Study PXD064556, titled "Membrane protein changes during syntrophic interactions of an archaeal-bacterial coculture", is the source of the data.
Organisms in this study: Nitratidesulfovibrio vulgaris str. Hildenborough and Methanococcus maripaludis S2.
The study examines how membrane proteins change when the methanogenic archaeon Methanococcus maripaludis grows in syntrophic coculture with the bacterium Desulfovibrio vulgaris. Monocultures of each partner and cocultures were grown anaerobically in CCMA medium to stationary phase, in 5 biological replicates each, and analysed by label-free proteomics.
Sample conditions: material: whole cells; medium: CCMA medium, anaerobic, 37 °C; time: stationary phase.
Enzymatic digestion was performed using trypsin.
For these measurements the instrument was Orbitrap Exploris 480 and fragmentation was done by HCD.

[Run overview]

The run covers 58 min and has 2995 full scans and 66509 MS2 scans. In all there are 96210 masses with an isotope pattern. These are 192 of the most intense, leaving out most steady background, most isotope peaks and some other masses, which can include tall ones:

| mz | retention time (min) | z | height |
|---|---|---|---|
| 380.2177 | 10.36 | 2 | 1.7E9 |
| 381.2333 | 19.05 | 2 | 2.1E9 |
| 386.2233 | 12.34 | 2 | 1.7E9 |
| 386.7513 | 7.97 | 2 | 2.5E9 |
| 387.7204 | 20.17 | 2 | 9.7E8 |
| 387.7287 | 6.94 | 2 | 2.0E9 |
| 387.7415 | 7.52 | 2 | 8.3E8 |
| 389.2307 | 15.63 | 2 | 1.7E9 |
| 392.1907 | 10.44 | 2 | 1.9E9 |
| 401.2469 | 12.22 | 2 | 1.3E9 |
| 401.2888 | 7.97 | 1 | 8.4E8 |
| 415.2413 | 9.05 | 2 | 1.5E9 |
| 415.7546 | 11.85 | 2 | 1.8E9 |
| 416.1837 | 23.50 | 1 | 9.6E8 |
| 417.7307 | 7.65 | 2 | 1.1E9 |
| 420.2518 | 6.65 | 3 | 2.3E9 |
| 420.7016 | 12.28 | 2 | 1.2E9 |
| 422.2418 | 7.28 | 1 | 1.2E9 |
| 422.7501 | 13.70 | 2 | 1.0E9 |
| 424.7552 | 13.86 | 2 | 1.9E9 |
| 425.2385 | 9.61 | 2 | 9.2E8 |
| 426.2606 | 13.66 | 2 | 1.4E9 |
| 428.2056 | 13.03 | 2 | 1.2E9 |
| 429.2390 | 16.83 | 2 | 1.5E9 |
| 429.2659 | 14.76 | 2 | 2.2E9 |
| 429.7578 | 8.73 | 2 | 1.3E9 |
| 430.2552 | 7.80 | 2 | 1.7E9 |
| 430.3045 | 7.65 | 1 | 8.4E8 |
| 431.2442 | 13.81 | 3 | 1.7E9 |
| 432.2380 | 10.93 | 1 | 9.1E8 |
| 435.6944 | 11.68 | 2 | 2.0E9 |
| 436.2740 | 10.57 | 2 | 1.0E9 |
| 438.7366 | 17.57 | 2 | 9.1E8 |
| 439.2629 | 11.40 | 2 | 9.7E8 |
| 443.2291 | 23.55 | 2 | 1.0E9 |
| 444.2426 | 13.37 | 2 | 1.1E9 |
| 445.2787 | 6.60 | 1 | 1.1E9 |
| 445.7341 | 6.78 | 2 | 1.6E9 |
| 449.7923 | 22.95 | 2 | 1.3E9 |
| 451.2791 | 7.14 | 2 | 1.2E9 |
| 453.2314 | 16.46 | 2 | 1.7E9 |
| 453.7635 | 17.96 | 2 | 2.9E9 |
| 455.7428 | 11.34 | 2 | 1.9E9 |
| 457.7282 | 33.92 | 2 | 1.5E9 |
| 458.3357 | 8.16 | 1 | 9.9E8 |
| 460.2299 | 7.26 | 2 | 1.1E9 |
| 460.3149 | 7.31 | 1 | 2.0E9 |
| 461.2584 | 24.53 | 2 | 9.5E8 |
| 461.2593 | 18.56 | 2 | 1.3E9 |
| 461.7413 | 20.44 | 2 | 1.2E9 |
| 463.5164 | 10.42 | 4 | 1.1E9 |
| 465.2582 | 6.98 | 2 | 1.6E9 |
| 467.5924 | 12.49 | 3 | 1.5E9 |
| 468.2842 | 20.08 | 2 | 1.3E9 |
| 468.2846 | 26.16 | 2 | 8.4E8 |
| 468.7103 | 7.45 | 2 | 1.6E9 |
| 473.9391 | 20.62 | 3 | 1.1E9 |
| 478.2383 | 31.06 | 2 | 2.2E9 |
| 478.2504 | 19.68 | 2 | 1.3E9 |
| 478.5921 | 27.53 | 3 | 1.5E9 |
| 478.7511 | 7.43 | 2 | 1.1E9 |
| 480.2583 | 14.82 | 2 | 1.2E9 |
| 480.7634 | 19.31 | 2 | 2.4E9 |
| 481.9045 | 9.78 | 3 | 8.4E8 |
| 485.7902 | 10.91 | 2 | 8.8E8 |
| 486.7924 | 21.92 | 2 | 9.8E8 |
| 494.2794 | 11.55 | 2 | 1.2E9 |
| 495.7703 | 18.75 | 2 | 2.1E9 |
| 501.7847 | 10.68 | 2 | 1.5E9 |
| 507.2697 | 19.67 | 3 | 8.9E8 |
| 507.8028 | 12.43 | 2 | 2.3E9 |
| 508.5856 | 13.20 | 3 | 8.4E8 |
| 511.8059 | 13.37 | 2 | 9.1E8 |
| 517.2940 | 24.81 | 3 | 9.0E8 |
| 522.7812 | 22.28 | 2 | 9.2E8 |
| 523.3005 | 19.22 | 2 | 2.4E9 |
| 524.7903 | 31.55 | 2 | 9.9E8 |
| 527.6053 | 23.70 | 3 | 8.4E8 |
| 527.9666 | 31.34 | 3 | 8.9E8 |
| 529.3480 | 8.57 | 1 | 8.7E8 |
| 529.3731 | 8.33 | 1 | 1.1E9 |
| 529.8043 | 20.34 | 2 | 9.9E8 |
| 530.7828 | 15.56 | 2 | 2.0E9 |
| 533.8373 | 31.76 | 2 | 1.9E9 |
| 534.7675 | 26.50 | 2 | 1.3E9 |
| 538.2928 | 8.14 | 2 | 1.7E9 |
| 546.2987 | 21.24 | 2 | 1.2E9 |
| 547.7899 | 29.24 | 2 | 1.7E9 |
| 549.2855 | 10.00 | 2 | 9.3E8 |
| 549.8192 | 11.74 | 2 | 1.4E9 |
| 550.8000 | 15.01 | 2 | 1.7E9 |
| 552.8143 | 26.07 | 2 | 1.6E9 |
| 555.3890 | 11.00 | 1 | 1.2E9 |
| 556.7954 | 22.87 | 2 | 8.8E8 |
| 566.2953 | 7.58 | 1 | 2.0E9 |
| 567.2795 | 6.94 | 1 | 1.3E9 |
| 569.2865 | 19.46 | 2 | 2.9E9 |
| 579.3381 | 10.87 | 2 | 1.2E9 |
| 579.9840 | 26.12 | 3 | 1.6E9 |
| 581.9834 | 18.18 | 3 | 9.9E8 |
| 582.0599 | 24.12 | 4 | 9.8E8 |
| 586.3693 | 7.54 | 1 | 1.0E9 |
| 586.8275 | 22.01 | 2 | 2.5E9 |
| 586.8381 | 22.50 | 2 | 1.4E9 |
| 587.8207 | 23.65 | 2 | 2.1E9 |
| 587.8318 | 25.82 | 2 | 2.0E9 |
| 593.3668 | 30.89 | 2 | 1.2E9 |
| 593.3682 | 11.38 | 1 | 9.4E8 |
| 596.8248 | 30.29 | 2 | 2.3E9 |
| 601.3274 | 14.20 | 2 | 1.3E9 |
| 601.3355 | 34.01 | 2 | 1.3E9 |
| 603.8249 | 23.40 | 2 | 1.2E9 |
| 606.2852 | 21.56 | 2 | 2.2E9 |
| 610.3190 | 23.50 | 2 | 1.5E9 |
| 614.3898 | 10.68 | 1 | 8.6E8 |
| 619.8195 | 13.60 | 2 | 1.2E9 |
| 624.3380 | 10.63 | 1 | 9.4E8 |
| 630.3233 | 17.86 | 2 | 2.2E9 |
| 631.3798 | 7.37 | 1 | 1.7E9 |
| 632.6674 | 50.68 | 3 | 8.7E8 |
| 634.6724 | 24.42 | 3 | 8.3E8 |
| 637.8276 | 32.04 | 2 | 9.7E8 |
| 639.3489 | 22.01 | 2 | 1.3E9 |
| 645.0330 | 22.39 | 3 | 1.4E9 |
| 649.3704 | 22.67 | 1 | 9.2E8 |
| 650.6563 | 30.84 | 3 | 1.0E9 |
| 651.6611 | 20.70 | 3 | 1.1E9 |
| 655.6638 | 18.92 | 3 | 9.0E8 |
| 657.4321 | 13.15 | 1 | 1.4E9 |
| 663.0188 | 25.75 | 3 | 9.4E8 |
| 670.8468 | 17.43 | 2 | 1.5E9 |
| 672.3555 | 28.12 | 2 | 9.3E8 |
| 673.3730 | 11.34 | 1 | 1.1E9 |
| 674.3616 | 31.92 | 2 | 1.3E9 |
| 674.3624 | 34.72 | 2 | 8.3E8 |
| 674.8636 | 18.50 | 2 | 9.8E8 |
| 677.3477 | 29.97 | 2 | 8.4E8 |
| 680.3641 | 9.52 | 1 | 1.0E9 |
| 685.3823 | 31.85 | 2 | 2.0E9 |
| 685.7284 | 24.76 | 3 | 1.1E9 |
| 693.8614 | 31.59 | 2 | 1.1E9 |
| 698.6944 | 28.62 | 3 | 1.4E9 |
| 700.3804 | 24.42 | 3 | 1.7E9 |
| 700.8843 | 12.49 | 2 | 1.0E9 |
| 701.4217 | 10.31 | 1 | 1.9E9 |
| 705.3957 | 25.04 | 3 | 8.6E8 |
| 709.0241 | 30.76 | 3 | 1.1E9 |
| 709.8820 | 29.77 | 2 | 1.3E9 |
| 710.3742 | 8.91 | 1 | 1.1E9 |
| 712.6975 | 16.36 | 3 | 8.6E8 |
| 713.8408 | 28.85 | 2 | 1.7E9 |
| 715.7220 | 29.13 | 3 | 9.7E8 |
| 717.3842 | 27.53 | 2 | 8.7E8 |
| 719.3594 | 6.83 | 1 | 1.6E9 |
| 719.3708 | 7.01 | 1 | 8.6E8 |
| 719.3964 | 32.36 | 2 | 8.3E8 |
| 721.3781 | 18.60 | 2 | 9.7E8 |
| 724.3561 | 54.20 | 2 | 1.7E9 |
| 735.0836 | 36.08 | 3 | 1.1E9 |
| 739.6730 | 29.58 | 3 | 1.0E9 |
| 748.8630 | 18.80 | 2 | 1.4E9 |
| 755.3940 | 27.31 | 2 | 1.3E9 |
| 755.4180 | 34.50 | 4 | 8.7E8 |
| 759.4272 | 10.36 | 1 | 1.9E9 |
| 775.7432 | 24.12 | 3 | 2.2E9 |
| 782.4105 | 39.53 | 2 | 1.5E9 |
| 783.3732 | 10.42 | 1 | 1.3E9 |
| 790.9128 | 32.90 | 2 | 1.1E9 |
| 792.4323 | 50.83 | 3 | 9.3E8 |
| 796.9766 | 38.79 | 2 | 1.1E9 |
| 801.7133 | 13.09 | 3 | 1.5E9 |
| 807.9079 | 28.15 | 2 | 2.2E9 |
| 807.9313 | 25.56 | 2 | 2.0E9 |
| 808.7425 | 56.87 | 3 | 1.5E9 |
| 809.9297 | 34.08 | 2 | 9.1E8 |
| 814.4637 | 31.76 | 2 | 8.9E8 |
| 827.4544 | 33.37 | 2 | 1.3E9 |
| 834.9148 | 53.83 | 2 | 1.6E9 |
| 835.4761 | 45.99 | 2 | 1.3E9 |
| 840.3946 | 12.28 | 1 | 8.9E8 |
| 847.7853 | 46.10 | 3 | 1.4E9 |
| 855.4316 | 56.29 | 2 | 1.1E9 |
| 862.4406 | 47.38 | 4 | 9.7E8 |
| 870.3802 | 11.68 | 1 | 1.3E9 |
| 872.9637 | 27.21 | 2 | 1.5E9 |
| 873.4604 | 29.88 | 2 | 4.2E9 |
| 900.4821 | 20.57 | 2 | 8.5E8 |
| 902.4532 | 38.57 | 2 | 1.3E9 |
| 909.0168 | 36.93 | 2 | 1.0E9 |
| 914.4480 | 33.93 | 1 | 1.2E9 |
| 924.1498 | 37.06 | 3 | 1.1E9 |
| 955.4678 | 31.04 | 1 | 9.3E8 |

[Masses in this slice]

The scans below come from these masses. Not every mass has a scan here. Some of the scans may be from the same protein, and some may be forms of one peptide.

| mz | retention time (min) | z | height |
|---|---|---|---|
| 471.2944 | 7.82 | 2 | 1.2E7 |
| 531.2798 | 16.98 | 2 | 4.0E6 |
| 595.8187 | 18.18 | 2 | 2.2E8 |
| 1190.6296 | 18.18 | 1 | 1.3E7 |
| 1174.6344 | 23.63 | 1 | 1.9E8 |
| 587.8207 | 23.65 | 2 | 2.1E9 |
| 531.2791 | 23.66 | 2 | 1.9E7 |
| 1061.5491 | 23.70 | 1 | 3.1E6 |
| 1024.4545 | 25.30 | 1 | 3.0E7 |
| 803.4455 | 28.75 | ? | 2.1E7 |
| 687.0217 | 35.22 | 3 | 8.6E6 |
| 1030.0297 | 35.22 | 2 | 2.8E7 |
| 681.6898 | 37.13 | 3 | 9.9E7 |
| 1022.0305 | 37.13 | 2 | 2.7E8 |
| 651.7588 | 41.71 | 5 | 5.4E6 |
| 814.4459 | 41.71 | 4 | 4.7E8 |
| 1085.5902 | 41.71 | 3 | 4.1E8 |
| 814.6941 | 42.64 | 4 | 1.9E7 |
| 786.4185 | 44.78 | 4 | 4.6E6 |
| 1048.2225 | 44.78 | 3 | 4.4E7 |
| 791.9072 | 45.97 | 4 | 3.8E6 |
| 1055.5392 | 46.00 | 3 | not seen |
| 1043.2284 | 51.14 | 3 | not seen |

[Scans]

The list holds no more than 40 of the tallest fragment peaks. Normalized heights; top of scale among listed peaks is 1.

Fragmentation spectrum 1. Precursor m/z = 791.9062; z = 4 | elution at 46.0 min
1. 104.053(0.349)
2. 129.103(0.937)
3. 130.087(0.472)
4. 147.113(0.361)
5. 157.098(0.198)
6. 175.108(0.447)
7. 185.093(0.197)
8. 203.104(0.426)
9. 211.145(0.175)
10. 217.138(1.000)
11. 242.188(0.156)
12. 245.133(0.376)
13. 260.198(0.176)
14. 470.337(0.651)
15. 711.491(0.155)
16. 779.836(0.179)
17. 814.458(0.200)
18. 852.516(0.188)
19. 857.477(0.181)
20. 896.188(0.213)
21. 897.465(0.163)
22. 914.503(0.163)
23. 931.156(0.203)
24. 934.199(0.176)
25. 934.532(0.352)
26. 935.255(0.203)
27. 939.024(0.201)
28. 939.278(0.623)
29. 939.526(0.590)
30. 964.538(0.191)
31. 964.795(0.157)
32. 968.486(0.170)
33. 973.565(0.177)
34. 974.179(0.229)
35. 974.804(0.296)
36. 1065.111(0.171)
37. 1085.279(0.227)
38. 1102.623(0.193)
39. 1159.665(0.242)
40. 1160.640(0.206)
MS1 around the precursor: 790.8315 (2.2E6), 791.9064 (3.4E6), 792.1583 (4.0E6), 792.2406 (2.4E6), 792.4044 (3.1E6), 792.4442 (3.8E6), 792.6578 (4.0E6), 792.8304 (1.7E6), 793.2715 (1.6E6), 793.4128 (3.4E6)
Fragment matches: y1 at 147.113, y2 at 260.198, y4 at 470.337, y7 at 711.491, y10 at 1102.623, y16++ at 857.477, y26+++ at 897.465, y27+++ at 931.156, y28+++ at 974.179, b2 at 245.133, y1-H2O at 129.103, y1-NH3 at 130.087, y2-H2O at 242.188, a2 at 217.138, imm. M at 104.053
Candidates: {"MLETAGEIADGVLINASNPKDFEAAVPLIK and a calcium ion in place of two protons (+37.947 Da), position not fixed by the fragments": "40%", "none of these": "60%"}
Protein: 5,10-methylenetetrahydromethanopterin reductase (mer, Q6M159, Methanococcus maripaludis), if the peptide is right

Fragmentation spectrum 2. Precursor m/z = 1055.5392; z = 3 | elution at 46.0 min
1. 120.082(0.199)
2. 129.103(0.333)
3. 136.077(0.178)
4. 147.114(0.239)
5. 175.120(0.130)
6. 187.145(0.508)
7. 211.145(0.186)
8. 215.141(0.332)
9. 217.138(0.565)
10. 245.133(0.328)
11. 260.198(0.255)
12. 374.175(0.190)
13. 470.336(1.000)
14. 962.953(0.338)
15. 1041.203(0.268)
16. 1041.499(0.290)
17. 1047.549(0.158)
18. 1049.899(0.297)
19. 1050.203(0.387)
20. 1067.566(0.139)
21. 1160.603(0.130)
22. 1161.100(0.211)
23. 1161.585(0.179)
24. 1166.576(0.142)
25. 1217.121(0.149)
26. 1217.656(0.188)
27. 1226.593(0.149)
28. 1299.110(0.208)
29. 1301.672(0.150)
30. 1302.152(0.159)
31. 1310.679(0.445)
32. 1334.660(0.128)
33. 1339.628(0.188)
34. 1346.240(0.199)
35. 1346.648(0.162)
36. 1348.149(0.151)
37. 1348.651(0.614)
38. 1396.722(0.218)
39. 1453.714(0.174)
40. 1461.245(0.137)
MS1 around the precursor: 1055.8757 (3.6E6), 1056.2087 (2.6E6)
Fragment matches: y1 at 147.114, y2 at 260.198, y3++ at 187.145, y4 at 470.336, y22++ at 1160.603, b2 at 245.133, b3 at 374.175, b26++ at 1348.149, y1-H2O at 129.103, y25-NH3++ at 1301.672, b26-NH3++ at 1339.628, a2 at 217.138, imm. F at 120.082, y22++ iso1 at 1161.100
Candidates: {"MLETAGEIADGVLINASNPKDFEAAVPLIK with a calcium ion in place of two protons (+37.947 Da); the site is not settled": "40%", "none of these": "60%"}
Protein: 5,10-methylenetetrahydromethanopterin reductase (mer, Q6M159, Methanococcus maripaludis), if the peptide is right

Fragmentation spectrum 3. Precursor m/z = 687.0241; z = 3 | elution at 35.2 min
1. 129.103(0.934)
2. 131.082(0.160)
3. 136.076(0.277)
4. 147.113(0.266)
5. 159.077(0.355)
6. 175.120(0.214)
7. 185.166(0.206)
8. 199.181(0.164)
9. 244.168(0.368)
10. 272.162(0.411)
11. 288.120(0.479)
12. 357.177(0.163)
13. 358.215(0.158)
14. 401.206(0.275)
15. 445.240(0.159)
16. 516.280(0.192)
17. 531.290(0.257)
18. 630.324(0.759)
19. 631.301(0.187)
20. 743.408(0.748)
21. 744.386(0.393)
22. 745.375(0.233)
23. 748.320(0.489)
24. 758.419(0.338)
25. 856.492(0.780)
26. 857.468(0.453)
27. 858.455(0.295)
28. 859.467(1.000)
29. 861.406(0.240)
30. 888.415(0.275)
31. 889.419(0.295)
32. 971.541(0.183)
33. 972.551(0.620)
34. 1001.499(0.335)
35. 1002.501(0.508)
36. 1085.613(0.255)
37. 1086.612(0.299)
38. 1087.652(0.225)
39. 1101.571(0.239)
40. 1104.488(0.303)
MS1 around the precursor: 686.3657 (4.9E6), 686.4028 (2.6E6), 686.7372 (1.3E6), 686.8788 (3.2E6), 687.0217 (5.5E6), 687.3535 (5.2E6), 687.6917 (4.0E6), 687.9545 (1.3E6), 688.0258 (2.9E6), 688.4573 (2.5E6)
Fragment matches: y1 at 147.113, y2 at 244.168, y4 at 445.240, y5 at 516.280, y6 at 630.324, y7 at 743.408, y8 at 856.492, b7 at 748.320, b8 at 861.406, b11 at 1104.488, y1-H2O at 129.103, internal IADG at 357.177
Candidates: {"M(+15.99)LETAGEIADGVLINASNPK": "99%"}
Protein: 5,10-methylenetetrahydromethanopterin reductase (mer, Q6M159, Methanococcus maripaludis)

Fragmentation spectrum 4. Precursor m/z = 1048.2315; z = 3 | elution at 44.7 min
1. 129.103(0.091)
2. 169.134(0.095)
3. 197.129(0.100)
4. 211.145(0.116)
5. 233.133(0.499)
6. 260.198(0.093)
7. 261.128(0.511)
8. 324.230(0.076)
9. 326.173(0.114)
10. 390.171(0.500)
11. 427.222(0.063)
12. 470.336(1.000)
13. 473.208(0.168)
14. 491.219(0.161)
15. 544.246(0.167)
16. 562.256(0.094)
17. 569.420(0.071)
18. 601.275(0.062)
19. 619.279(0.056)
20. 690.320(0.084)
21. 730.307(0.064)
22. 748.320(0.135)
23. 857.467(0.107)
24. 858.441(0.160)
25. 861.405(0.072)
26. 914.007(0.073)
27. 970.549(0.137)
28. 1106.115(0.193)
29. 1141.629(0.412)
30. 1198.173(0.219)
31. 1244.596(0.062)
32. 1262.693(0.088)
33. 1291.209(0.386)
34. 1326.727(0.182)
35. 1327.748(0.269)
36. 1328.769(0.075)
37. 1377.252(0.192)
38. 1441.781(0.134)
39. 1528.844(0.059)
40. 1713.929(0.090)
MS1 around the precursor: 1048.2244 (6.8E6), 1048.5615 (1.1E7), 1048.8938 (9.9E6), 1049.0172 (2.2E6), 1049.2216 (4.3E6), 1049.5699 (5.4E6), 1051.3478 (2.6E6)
Compared with scan 3, this peptide measures about 1083.62 Da heavier. The peaks in common include that scan's b7 and b8. Shifted by that mass: scan 3's y4 to 1528.844 (y14 here), y6 to 1713.929 (y16 here).
Fragment matches: y2 at 260.198, y4 at 470.336, y14 at 1528.844, y16 at 1713.929, y16++ at 857.467, y17++ at 914.007, y18++ at 970.549, y21++ at 1106.115, y22++ at 1141.629, y23++ at 1198.173, y24++ at 1262.693, y25++ at 1291.209, y26++ at 1326.727, y27++ at 1377.252, b2 at 261.128, b3 at 390.171, b4 at 491.219, b5 at 562.256, b6 at 619.279, b7 at 748.320, b8 at 861.405, y1-H2O at 129.103, b2-CH4SO at 197.129, b3-CH4SO at 326.173, b4-CH4SO at 427.222, b4-H2O at 473.208, b5-H2O at 544.246, b6-H2O at 601.275, b7-H2O at 730.307, a2 at 233.133, internal PL at 211.145, internal PLI at 324.230
Candidates: {"M(+15.99)LETAGEIADGVLINASNPKDFEAAVPLIK": "90%"}
Protein: 5,10-methylenetetrahydromethanopterin reductase (mer, Q6M159, Methanococcus maripaludis)

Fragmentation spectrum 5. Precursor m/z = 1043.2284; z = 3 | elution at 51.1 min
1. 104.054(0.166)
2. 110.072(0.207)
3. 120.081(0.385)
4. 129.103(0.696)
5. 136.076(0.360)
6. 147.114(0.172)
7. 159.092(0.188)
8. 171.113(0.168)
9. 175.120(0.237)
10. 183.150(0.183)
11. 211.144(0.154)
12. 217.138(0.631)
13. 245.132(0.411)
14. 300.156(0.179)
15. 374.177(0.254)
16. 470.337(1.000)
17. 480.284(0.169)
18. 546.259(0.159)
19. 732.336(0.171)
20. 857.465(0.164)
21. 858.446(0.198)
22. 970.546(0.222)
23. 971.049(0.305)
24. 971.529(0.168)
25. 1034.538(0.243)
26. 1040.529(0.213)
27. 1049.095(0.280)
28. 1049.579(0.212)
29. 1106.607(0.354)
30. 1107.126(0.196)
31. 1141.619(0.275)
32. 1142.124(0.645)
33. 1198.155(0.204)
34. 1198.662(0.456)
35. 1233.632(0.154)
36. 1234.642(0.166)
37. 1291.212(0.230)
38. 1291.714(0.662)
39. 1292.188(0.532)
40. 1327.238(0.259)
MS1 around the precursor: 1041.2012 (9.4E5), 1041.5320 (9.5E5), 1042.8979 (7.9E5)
Fragment matches: y1 at 147.114, y4 at 470.337, y18++ at 971.049, y20++ at 1049.095, y21++ at 1106.607, y22++ at 1142.124, y23++ at 1198.662, y25++ at 1291.714, y26++ at 1327.238, b2 at 245.132, b3 at 374.177, b5 at 546.259, b7 at 732.336, y1-H2O at 129.103, a2 at 217.138, internal AV at 171.113, internal PL-CO at 183.150, internal PL at 211.144, internal GEI at 300.156, imm. M at 104.054, imm. F at 120.081
Candidates: {"MLETAGEIADGVLIN(+0.98)ASNPKDFEAAVPLIK": "40%", "MLETAGEIADGVLINASN(+0.98)PKDFEAAVPLIK": "25%", "none of these": "35%"}
Protein: 5,10-methylenetetrahydromethanopterin reductase (mer, Q6M159, Methanococcus maripaludis), if the peptide is right

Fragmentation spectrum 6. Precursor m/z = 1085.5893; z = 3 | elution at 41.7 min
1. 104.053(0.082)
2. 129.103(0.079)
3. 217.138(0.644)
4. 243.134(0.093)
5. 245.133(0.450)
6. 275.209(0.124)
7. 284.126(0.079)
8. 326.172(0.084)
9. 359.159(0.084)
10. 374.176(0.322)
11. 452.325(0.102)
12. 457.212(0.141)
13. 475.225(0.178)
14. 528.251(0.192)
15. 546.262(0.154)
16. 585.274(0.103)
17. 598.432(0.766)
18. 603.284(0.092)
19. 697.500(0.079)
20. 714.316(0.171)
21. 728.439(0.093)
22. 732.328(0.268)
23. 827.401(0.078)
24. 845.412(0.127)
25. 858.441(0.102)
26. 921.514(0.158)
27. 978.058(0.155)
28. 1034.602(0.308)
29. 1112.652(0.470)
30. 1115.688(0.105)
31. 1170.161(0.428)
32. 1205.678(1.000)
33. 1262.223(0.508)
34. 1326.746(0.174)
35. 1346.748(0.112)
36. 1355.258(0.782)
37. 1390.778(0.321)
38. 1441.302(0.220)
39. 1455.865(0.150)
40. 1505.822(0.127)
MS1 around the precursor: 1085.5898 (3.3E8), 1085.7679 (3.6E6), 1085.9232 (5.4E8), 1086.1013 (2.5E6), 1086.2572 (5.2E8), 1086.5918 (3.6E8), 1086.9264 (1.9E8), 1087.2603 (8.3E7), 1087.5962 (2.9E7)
Fragment matches: y2 at 275.209, y5 at 598.432, y6 at 697.500, y10 at 1115.688, y13 at 1455.865, y13++ at 728.439, y17++ at 921.514, y18++ at 978.058, y19++ at 1034.602, y21++ at 1112.652, y22++ at 1170.161, y23++ at 1205.678, y24++ at 1262.223, y25++ at 1326.746, y26++ at 1355.258, y27++ at 1390.778, y28++ at 1441.302, y29++ at 1505.822, b2 at 245.133, b3 at 374.176, b4 at 475.225, b5 at 546.262, b6 at 603.284, b7 at 732.328, b8 at 845.412, y1-H2O at 129.103, y26-NH3++ at 1346.748, b4-H2O at 457.212, b5-H2O at 528.251, b6-H2O at 585.274, b7-H2O at 714.316, b8-H2O at 827.401, a2 at 217.138, internal LE at 243.134, internal ETAG at 359.159, internal PLIK at 452.325, imm. M at 104.053
Candidates: {"MLETAGEIADGVLINASNPKDFEAAVPLIKK": "99%"}
Protein: 5,10-methylenetetrahydromethanopterin reductase (mer, Q6M159, Methanococcus maripaludis)

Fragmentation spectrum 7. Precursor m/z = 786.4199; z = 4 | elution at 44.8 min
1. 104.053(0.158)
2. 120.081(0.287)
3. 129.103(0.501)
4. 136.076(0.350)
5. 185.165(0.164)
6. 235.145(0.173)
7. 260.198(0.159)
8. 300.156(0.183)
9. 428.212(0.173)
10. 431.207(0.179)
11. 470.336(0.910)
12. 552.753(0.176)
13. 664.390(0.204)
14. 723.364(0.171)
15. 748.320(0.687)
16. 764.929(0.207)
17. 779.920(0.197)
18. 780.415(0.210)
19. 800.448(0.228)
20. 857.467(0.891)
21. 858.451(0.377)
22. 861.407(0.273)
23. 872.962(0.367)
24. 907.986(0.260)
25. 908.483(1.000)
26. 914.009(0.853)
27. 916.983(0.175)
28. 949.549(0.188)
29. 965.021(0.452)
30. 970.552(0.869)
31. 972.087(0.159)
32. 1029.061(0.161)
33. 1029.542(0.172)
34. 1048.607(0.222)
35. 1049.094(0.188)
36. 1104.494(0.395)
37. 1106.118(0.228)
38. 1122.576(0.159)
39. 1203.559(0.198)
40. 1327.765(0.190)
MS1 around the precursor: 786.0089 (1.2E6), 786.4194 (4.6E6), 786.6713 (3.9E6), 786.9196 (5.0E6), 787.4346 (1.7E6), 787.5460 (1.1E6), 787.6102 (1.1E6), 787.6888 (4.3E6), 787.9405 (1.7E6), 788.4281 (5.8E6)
The same neutral mass as scan 4, at another charge and at about the same time. Shared peaks include scan 4's b7, b8, y2, y4, y16++, y17++, y18++ and y21++.
Fragment matches: y2 at 260.198, y4 at 470.336, y12 at 1327.765, y12++ at 664.390, y14++ at 764.929, y15++ at 800.448, y16++ at 857.467, y17++ at 914.009, y18++ at 970.552, y20++ at 1048.607, y21++ at 1106.118, b7 at 748.320, b8 at 861.407, b11 at 1104.494, b12 at 1203.559, y1-H2O at 129.103, internal GEI at 300.156, imm. M at 104.053, imm. F at 120.081
Candidates: {"M(+15.99)LETAGEIADGVLINASNPKDFEAAVPLIK": "90%"}
Protein: 5,10-methylenetetrahydromethanopterin reductase (mer, Q6M159, Methanococcus maripaludis)

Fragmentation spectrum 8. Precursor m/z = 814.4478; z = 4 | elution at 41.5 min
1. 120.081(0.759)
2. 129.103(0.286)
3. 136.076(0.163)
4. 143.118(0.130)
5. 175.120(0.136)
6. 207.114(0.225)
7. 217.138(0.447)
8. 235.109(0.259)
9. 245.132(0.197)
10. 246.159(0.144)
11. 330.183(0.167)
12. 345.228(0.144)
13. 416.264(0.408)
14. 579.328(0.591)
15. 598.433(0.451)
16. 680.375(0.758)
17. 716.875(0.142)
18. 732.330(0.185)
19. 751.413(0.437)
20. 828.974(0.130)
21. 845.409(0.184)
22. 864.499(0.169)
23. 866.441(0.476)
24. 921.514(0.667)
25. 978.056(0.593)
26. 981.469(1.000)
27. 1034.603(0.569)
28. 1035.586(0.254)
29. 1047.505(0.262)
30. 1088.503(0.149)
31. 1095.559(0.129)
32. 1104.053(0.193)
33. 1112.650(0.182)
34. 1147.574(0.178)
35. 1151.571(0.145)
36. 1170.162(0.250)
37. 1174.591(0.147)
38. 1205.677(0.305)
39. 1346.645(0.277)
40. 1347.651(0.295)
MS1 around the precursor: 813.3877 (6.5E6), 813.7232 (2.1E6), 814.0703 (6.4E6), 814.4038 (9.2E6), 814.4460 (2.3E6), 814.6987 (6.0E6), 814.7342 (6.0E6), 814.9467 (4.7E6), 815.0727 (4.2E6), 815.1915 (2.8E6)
The same neutral mass as scan 6, at another charge and at about the same time. Recurring here: that scan's b8, y5, y17++, y18++, y19++, y21++, y22++ and y23++.
Fragment matches: y5 at 598.433, y15++ at 828.974, y16++ at 864.499, y17++ at 921.514, y18++ at 978.056, y19++ at 1034.603, y21++ at 1112.650, y22++ at 1170.162, y23++ at 1205.677, b2 at 245.132, b7 at 732.330, b8 at 845.409, b11 at 1088.503, y1-H2O at 129.103, a2 at 217.138, imm. F at 120.081
Candidates: {"MLETAGEIADGVLINASNPKDFEAAVPLIKK": "90%"}
Protein: 5,10-methylenetetrahydromethanopterin reductase (mer, Q6M159, Methanococcus maripaludis)
Looks chimeric with: FSLSLFHGDGLDGLDDATYAVAR, charge 3, m/z 814.07; its peaks: y1 at 175.120, b2 at 235.109, y2 at 246.159, y3 at 345.228, y4 at 416.264, y5 at 579.328, y6 at 680.375, y7 at 751.413, y8 at 866.441, y9 at 981.469, y11 at 1151.571, b11 at 1174.591, b13 at 1346.645

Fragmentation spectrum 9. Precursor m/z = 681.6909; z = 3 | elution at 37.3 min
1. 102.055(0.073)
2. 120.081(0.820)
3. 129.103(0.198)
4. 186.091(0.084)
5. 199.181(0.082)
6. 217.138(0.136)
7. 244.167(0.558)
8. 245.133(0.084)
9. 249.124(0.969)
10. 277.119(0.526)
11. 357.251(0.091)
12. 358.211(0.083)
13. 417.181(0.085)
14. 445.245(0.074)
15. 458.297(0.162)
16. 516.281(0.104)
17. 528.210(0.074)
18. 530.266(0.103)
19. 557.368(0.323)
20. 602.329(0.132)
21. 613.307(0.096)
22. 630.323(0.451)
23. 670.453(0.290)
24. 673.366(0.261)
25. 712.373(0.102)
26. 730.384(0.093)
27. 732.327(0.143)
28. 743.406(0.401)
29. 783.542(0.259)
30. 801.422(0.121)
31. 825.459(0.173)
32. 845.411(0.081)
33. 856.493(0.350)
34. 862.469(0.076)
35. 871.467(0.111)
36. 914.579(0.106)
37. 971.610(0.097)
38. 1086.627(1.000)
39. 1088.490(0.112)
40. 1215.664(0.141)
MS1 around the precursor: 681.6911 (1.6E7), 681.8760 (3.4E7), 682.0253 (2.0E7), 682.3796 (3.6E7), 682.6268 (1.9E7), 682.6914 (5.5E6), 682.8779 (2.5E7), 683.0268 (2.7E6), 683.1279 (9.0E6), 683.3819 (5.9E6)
Relative to scan 3, the neutral mass is about 16.00 Da lighter. The peaks in common include scan 3's y2, y4, y5, y6, y7 and y8. Moved by the same mass: that scan's b7 to 732.327, b8 to 845.411, b11 to 1088.490.
Fragment matches: y2 at 244.167, y3 at 358.211, y4 at 445.245, y5 at 516.281, y6 at 630.323, y7 at 743.406, y8 at 856.493, b2 at 245.133, b7 at 732.327, b8 at 845.411, b11 at 1088.490, y1-H2O at 129.103, y14-NH3++ at 712.373, a2 at 217.138, imm. E at 102.055
Candidates: {"MLETAGEIADGVLINASNPK": "99%"}
Protein: 5,10-methylenetetrahydromethanopterin reductase (mer, Q6M159, Methanococcus maripaludis)

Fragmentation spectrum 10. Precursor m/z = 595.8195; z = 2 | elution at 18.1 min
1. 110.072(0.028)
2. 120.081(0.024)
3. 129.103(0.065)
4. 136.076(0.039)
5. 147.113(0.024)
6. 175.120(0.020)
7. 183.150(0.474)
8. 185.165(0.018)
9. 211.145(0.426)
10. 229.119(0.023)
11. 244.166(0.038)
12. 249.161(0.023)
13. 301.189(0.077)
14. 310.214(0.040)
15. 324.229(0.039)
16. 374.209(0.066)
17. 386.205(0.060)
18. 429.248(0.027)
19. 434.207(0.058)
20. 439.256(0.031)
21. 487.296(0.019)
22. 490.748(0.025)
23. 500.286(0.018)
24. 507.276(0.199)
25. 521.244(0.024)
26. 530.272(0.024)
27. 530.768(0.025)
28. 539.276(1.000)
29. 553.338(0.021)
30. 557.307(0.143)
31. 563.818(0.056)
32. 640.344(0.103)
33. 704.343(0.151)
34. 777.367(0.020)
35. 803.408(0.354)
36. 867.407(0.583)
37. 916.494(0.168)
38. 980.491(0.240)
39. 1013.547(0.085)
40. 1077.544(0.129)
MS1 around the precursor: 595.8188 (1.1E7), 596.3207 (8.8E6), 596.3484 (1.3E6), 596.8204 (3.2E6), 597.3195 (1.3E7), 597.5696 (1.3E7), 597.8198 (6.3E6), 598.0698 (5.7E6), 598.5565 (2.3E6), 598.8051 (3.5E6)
Fragment matches: y1 at 147.113, y2 at 244.166, y3 at 301.189, y4 at 429.248, y5 at 500.286, y6 at 557.307, y7 at 704.343, y8 at 867.407, y8++ at 434.207, y9 at 980.491, y9++ at 490.748, y10 at 1077.544, y10++ at 539.276, b2 at 211.145, b3 at 324.229, b4 at 487.296, y1-H2O at 129.103, y7-CH4SO at 640.344, y8-CH4SO at 803.408, y9-CH4SO at 916.494, y10-CH4SO at 1013.547, y10-CH4SO++ at 507.276, y10-NH3++ at 530.768, a2 at 183.150, prec-CH4SO++ at 563.818, internal PIY at 374.209, internal PIYM(+15.99) at 521.244, imm. Y at 136.076
Candidates: {"IPIYM(+15.99)GAQGPK": "99%"}
Protein: 5,10-methylenetetrahydromethanopterin reductase (mer, Q6M159, Methanococcus maripaludis)

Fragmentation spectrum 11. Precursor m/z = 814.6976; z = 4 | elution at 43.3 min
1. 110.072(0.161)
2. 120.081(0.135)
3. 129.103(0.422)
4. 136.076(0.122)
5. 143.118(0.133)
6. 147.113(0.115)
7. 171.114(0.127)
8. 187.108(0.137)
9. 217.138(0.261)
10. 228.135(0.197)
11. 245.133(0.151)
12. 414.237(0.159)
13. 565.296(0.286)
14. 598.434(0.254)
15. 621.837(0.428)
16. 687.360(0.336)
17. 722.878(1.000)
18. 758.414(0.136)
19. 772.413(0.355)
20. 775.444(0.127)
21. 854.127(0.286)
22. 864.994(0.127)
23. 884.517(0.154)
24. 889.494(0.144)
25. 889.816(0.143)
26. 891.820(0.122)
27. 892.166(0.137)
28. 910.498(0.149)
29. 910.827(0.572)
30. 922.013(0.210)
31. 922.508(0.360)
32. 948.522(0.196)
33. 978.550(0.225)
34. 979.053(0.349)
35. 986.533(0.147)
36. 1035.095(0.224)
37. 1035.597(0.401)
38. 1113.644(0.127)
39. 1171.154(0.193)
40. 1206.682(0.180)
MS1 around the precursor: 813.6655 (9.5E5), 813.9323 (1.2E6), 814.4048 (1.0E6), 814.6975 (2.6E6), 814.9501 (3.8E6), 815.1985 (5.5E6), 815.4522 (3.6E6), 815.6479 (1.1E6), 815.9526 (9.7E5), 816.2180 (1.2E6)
Fragment matches: y1 at 147.113, y5 at 598.434, y16++ at 864.994, y17++ at 922.013, y18++ at 978.550, y19++ at 1035.095, b2 at 245.133, y1-H2O at 129.103, a2 at 217.138, imm. F at 120.081, y17++ iso1 at 922.508, y18++ iso1 at 979.053, y19++ iso1 at 1035.597
Candidates: {"MLETAGEIADGVLINASN(+0.98)PKDFEAAVPLIKK": "40%", "MLETAGEIADGVLIN(+0.98)ASNPKDFEAAVPLIKK": "10%", "none of these": "50%"}
Protein: 5,10-methylenetetrahydromethanopterin reductase (mer, Q6M159, Methanococcus maripaludis), if the peptide is right

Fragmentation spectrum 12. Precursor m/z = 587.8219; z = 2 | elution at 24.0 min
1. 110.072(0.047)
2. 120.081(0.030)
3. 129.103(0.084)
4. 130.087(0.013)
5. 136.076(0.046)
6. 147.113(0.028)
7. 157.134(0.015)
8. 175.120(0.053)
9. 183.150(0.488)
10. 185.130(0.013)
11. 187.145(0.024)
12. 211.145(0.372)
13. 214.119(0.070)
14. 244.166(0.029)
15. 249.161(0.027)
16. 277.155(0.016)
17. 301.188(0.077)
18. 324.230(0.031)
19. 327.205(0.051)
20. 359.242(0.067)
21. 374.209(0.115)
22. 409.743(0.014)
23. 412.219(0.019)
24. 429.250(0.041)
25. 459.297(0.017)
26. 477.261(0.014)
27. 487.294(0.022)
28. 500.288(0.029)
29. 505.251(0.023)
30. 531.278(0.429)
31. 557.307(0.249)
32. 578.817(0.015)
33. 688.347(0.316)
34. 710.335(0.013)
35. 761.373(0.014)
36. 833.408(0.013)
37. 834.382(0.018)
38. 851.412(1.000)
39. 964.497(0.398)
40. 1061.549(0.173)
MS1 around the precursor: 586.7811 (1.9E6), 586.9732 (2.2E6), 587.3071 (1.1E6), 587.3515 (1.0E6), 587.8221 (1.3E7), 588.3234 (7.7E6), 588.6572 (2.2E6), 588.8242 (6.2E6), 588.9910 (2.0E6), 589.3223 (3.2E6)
Relative to scan 10, this peptide measures about 16.00 Da lighter. Recurring here: scan 10's b3, b4, y1, y2, y3, y4, y5 and y6. Moved by the same mass, divided by the ion's charge: that scan's y7 to 688.347, y8 to 851.412, y9 to 964.497, y10 to 1061.549, y10++ to 531.278.
Fragment matches: y1 at 147.113, y2 at 244.166, y3 at 301.188, y4 at 429.250, y5 at 500.288, y6 at 557.307, y7 at 688.347, y8 at 851.412, y9 at 964.497, y10 at 1061.549, y10++ at 531.278, b2 at 211.145, b3 at 324.230, b4 at 487.294, y1-H2O at 129.103, y1-NH3 at 130.087, y4-NH3 at 412.219, y8-NH3 at 834.382, a2 at 183.150, a4 at 459.297, prec-H2O++ at 578.817, internal IY-CO at 249.161, internal IY at 277.155, internal PIY at 374.209, internal PIYM at 505.251, imm. Y at 136.076
Candidates: {"IPIYMGAQGPK": "99%"}
Protein: 5,10-methylenetetrahydromethanopterin reductase (mer, Q6M159, Methanococcus maripaludis)

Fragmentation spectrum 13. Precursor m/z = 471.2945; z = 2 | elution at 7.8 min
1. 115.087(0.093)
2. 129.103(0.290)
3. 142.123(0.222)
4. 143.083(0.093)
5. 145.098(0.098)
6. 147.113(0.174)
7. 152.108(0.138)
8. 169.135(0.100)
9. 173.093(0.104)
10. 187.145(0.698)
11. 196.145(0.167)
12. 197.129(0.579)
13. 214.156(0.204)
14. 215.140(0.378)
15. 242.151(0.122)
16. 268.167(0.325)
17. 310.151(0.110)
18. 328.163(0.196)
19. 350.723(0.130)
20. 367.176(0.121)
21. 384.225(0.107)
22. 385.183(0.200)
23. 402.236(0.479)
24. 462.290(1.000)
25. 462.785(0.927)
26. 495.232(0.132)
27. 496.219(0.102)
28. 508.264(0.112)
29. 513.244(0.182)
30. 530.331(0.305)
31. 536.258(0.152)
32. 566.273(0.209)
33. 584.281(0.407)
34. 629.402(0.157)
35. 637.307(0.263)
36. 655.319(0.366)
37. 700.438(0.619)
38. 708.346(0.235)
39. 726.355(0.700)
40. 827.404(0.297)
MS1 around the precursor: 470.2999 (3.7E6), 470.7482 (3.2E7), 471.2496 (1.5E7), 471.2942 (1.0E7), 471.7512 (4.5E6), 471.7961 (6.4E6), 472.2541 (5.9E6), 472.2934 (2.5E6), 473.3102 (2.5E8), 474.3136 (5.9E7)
Fragment matches: y1 at 147.113, y4 at 402.236, y5 at 530.331, y6 at 629.402, y7 at 700.438, y7++ at 350.723, b2 at 242.151, y1-H2O at 129.103, y4-H2O at 384.225, a2 at 214.156, prec-H2O++ at 462.290, prec-NH3++ at 462.785
Candidates: {"QLAVKPSAK": "99%"}
Protein: 5,10-methylenetetrahydromethanopterin reductase (mer, Q6M159, Methanococcus maripaludis)

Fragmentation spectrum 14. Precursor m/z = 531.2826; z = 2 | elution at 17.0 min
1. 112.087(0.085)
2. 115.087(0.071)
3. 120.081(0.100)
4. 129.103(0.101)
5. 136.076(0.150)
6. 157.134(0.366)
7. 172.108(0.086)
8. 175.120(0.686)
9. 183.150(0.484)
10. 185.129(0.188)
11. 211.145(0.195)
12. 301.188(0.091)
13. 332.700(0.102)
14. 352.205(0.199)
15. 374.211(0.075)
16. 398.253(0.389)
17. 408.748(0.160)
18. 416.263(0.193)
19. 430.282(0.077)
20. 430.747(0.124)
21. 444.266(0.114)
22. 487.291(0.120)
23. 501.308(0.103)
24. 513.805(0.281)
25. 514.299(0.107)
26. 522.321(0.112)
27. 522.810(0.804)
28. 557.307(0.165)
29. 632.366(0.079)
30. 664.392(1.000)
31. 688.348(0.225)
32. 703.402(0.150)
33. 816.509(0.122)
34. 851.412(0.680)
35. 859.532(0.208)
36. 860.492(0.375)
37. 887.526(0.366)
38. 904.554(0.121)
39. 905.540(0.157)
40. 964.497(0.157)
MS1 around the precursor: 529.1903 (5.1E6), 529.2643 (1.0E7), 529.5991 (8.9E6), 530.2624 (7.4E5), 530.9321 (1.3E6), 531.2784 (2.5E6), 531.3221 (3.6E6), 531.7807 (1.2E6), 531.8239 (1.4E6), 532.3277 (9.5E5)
Against scan 12, this peptide measures about 113.08 Da lighter. The peaks in common include scan 12's y3, y6, y7, y8 and y9. Moved by the same mass: that scan's b3 to 211.145 (b2 here), b4 to 374.211 (b3 here).
Fragment matches: y3 at 301.188, y6 at 557.307, y7 at 688.348, y8 at 851.412, y9 at 964.497, b2 at 211.145, b3 at 374.211, y1-H2O at 129.103, a2 at 183.150, imm. Y at 136.076
Candidates: {"PIYMGAQGPK": "99%"}
Protein: 5,10-methylenetetrahydromethanopterin reductase (mer, Q6M159, Methanococcus maripaludis)

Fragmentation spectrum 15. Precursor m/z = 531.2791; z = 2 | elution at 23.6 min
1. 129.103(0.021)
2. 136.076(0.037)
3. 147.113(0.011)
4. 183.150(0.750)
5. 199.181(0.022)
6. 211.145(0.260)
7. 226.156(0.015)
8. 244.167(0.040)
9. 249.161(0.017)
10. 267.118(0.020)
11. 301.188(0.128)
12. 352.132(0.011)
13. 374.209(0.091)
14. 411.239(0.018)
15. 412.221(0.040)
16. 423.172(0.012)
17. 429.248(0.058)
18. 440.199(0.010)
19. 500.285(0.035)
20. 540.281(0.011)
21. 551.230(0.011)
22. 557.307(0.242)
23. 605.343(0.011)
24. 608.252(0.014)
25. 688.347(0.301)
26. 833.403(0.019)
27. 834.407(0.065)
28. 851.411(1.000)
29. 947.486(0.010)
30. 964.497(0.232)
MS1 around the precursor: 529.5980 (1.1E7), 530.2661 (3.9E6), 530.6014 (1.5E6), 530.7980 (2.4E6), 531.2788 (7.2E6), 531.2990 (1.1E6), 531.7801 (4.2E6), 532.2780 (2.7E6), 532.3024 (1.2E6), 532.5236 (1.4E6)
The same precursor as scan 14, but 7 min later. Recurring here: that scan's b2, b3, y3, y6, y7, y8 and y9.
Fragment matches: y1 at 147.113, y2 at 244.167, y3 at 301.188, y4 at 429.248, y5 at 500.285, y6 at 557.307, y7 at 688.347, y8 at 851.411, y9 at 964.497, b2 at 211.145, b3 at 374.209, y1-H2O at 129.103, y2-H2O at 226.156, y4-H2O at 411.239, y4-NH3 at 412.221, y6-NH3 at 540.281, a2 at 183.150, internal YMG at 352.132, internal YMGA at 423.172, imm. Y at 136.076
Candidates: {"PIYMGAQGPK": "99%"}
Protein: 5,10-methylenetetrahydromethanopterin reductase (mer, Q6M159, Methanococcus maripaludis)

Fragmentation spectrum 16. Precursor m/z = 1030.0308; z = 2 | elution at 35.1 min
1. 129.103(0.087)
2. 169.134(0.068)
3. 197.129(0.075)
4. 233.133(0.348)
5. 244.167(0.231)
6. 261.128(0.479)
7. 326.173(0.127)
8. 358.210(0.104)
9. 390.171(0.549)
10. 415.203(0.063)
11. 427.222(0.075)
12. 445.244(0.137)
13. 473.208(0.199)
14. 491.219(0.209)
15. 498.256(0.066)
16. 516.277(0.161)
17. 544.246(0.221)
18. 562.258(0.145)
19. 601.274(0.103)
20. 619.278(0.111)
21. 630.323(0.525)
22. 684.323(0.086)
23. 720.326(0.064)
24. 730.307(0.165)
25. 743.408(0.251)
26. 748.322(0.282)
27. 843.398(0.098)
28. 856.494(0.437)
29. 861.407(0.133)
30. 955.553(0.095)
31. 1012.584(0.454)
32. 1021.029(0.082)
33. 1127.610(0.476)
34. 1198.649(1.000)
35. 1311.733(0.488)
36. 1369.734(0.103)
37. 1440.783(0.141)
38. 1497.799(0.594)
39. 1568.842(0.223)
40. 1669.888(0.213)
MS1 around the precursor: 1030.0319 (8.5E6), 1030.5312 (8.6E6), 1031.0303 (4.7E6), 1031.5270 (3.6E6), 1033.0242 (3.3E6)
Same neutral mass as scan 3, in a different charge state and at about the same time. Shared peaks include scan 3's b7, b8, y2, y4, y5, y6, y7 and y8.
Fragment matches: y2 at 244.167, y3 at 358.210, y4 at 445.244, y5 at 516.277, y6 at 630.323, y7 at 743.408, y8 at 856.494, y9 at 955.553, y10 at 1012.584, y11 at 1127.610, y12 at 1198.649, y13 at 1311.733, y14 at 1440.783, y15 at 1497.799, y16 at 1568.842, y17 at 1669.888, b2 at 261.128, b3 at 390.171, b4 at 491.219, b5 at 562.258, b6 at 619.278, b7 at 748.322, b8 at 861.407, y1-H2O at 129.103, b2-CH4SO at 197.129, b3-CH4SO at 326.173, b4-CH4SO at 427.222, b4-H2O at 473.208, b5-CH4SO at 498.256, b5-H2O at 544.246, b7-CH4SO at 684.323, b7-H2O at 730.307, b8-H2O at 843.398, a2 at 233.133, a7 at 720.326, prec-H2O++ at 1021.029
Candidates: {"M(+15.99)LETAGEIADGVLINASNPK": "99%"}
Protein: 5,10-methylenetetrahydromethanopterin reductase (mer, Q6M159, Methanococcus maripaludis)

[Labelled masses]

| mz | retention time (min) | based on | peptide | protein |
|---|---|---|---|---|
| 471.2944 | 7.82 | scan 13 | QLAVKPSAK | mer |
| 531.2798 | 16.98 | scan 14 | PIYMGAQGPK | mer |
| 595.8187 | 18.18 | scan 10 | IPIYM(+15.99)GAQGPK | mer |
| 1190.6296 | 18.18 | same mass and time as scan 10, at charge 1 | IPIYM(+15.99)GAQGPK | mer |
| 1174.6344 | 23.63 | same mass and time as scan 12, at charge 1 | IPIYMGAQGPK | mer |
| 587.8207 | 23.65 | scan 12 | IPIYMGAQGPK | mer |
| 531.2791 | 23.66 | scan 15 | PIYMGAQGPK | mer |
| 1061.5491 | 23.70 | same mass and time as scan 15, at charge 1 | PIYMGAQGPK | mer |
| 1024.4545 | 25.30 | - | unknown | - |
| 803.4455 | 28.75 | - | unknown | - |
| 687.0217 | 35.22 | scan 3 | M(+15.99)LETAGEIADGVLINASNPK | mer |
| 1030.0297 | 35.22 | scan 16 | M(+15.99)LETAGEIADGVLINASNPK | mer |
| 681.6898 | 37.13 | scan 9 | MLETAGEIADGVLINASNPK | mer |
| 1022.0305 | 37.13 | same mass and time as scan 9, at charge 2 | MLETAGEIADGVLINASNPK | mer |
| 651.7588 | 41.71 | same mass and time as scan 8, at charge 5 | MLETAGEIADGVLINASNPKDFEAAVPLIKK | mer |
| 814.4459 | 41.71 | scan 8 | MLETAGEIADGVLINASNPKDFEAAVPLIKK | mer |
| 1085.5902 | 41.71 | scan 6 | MLETAGEIADGVLINASNPKDFEAAVPLIKK | mer |
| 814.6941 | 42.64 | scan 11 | MLETAGEIADGVLINASN(+0.98)PKDFEAAVPLIKK (only a guess) | mer, if the peptide is right |
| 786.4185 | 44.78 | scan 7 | M(+15.99)LETAGEIADGVLINASNPKDFEAAVPLIK | mer |
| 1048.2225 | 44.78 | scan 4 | M(+15.99)LETAGEIADGVLINASNPKDFEAAVPLIK | mer |
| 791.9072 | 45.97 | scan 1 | MLETAGEIADGVLINASNPKDFEAAVPLIK and a calcium ion in place of two protons (+37.947 Da), position not fixed by the fragments (only a guess) | mer, if the peptide is right |
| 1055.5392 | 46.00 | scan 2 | MLETAGEIADGVLINASNPKDFEAAVPLIK with a calcium ion in place of two protons (+37.947 Da) (unlocalised) (only a guess) | mer, if the peptide is right |
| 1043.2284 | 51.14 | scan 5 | MLETAGEIADGVLIN(+0.98)ASNPKDFEAAVPLIK (only a guess) | mer, if the peptide is right |

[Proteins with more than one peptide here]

- Scans 3, 4, 6, 7, 8, 9, 10, 12, 13, 14, 15 and 16: 6 peptides of 5,10-methylenetetrahydromethanopterin reductase (mer, Q6M159, Methanococcus maripaludis). These scans cover residues 135-185 of its 320 residues. Scans 1, 2, 5 and 11 may belong here too.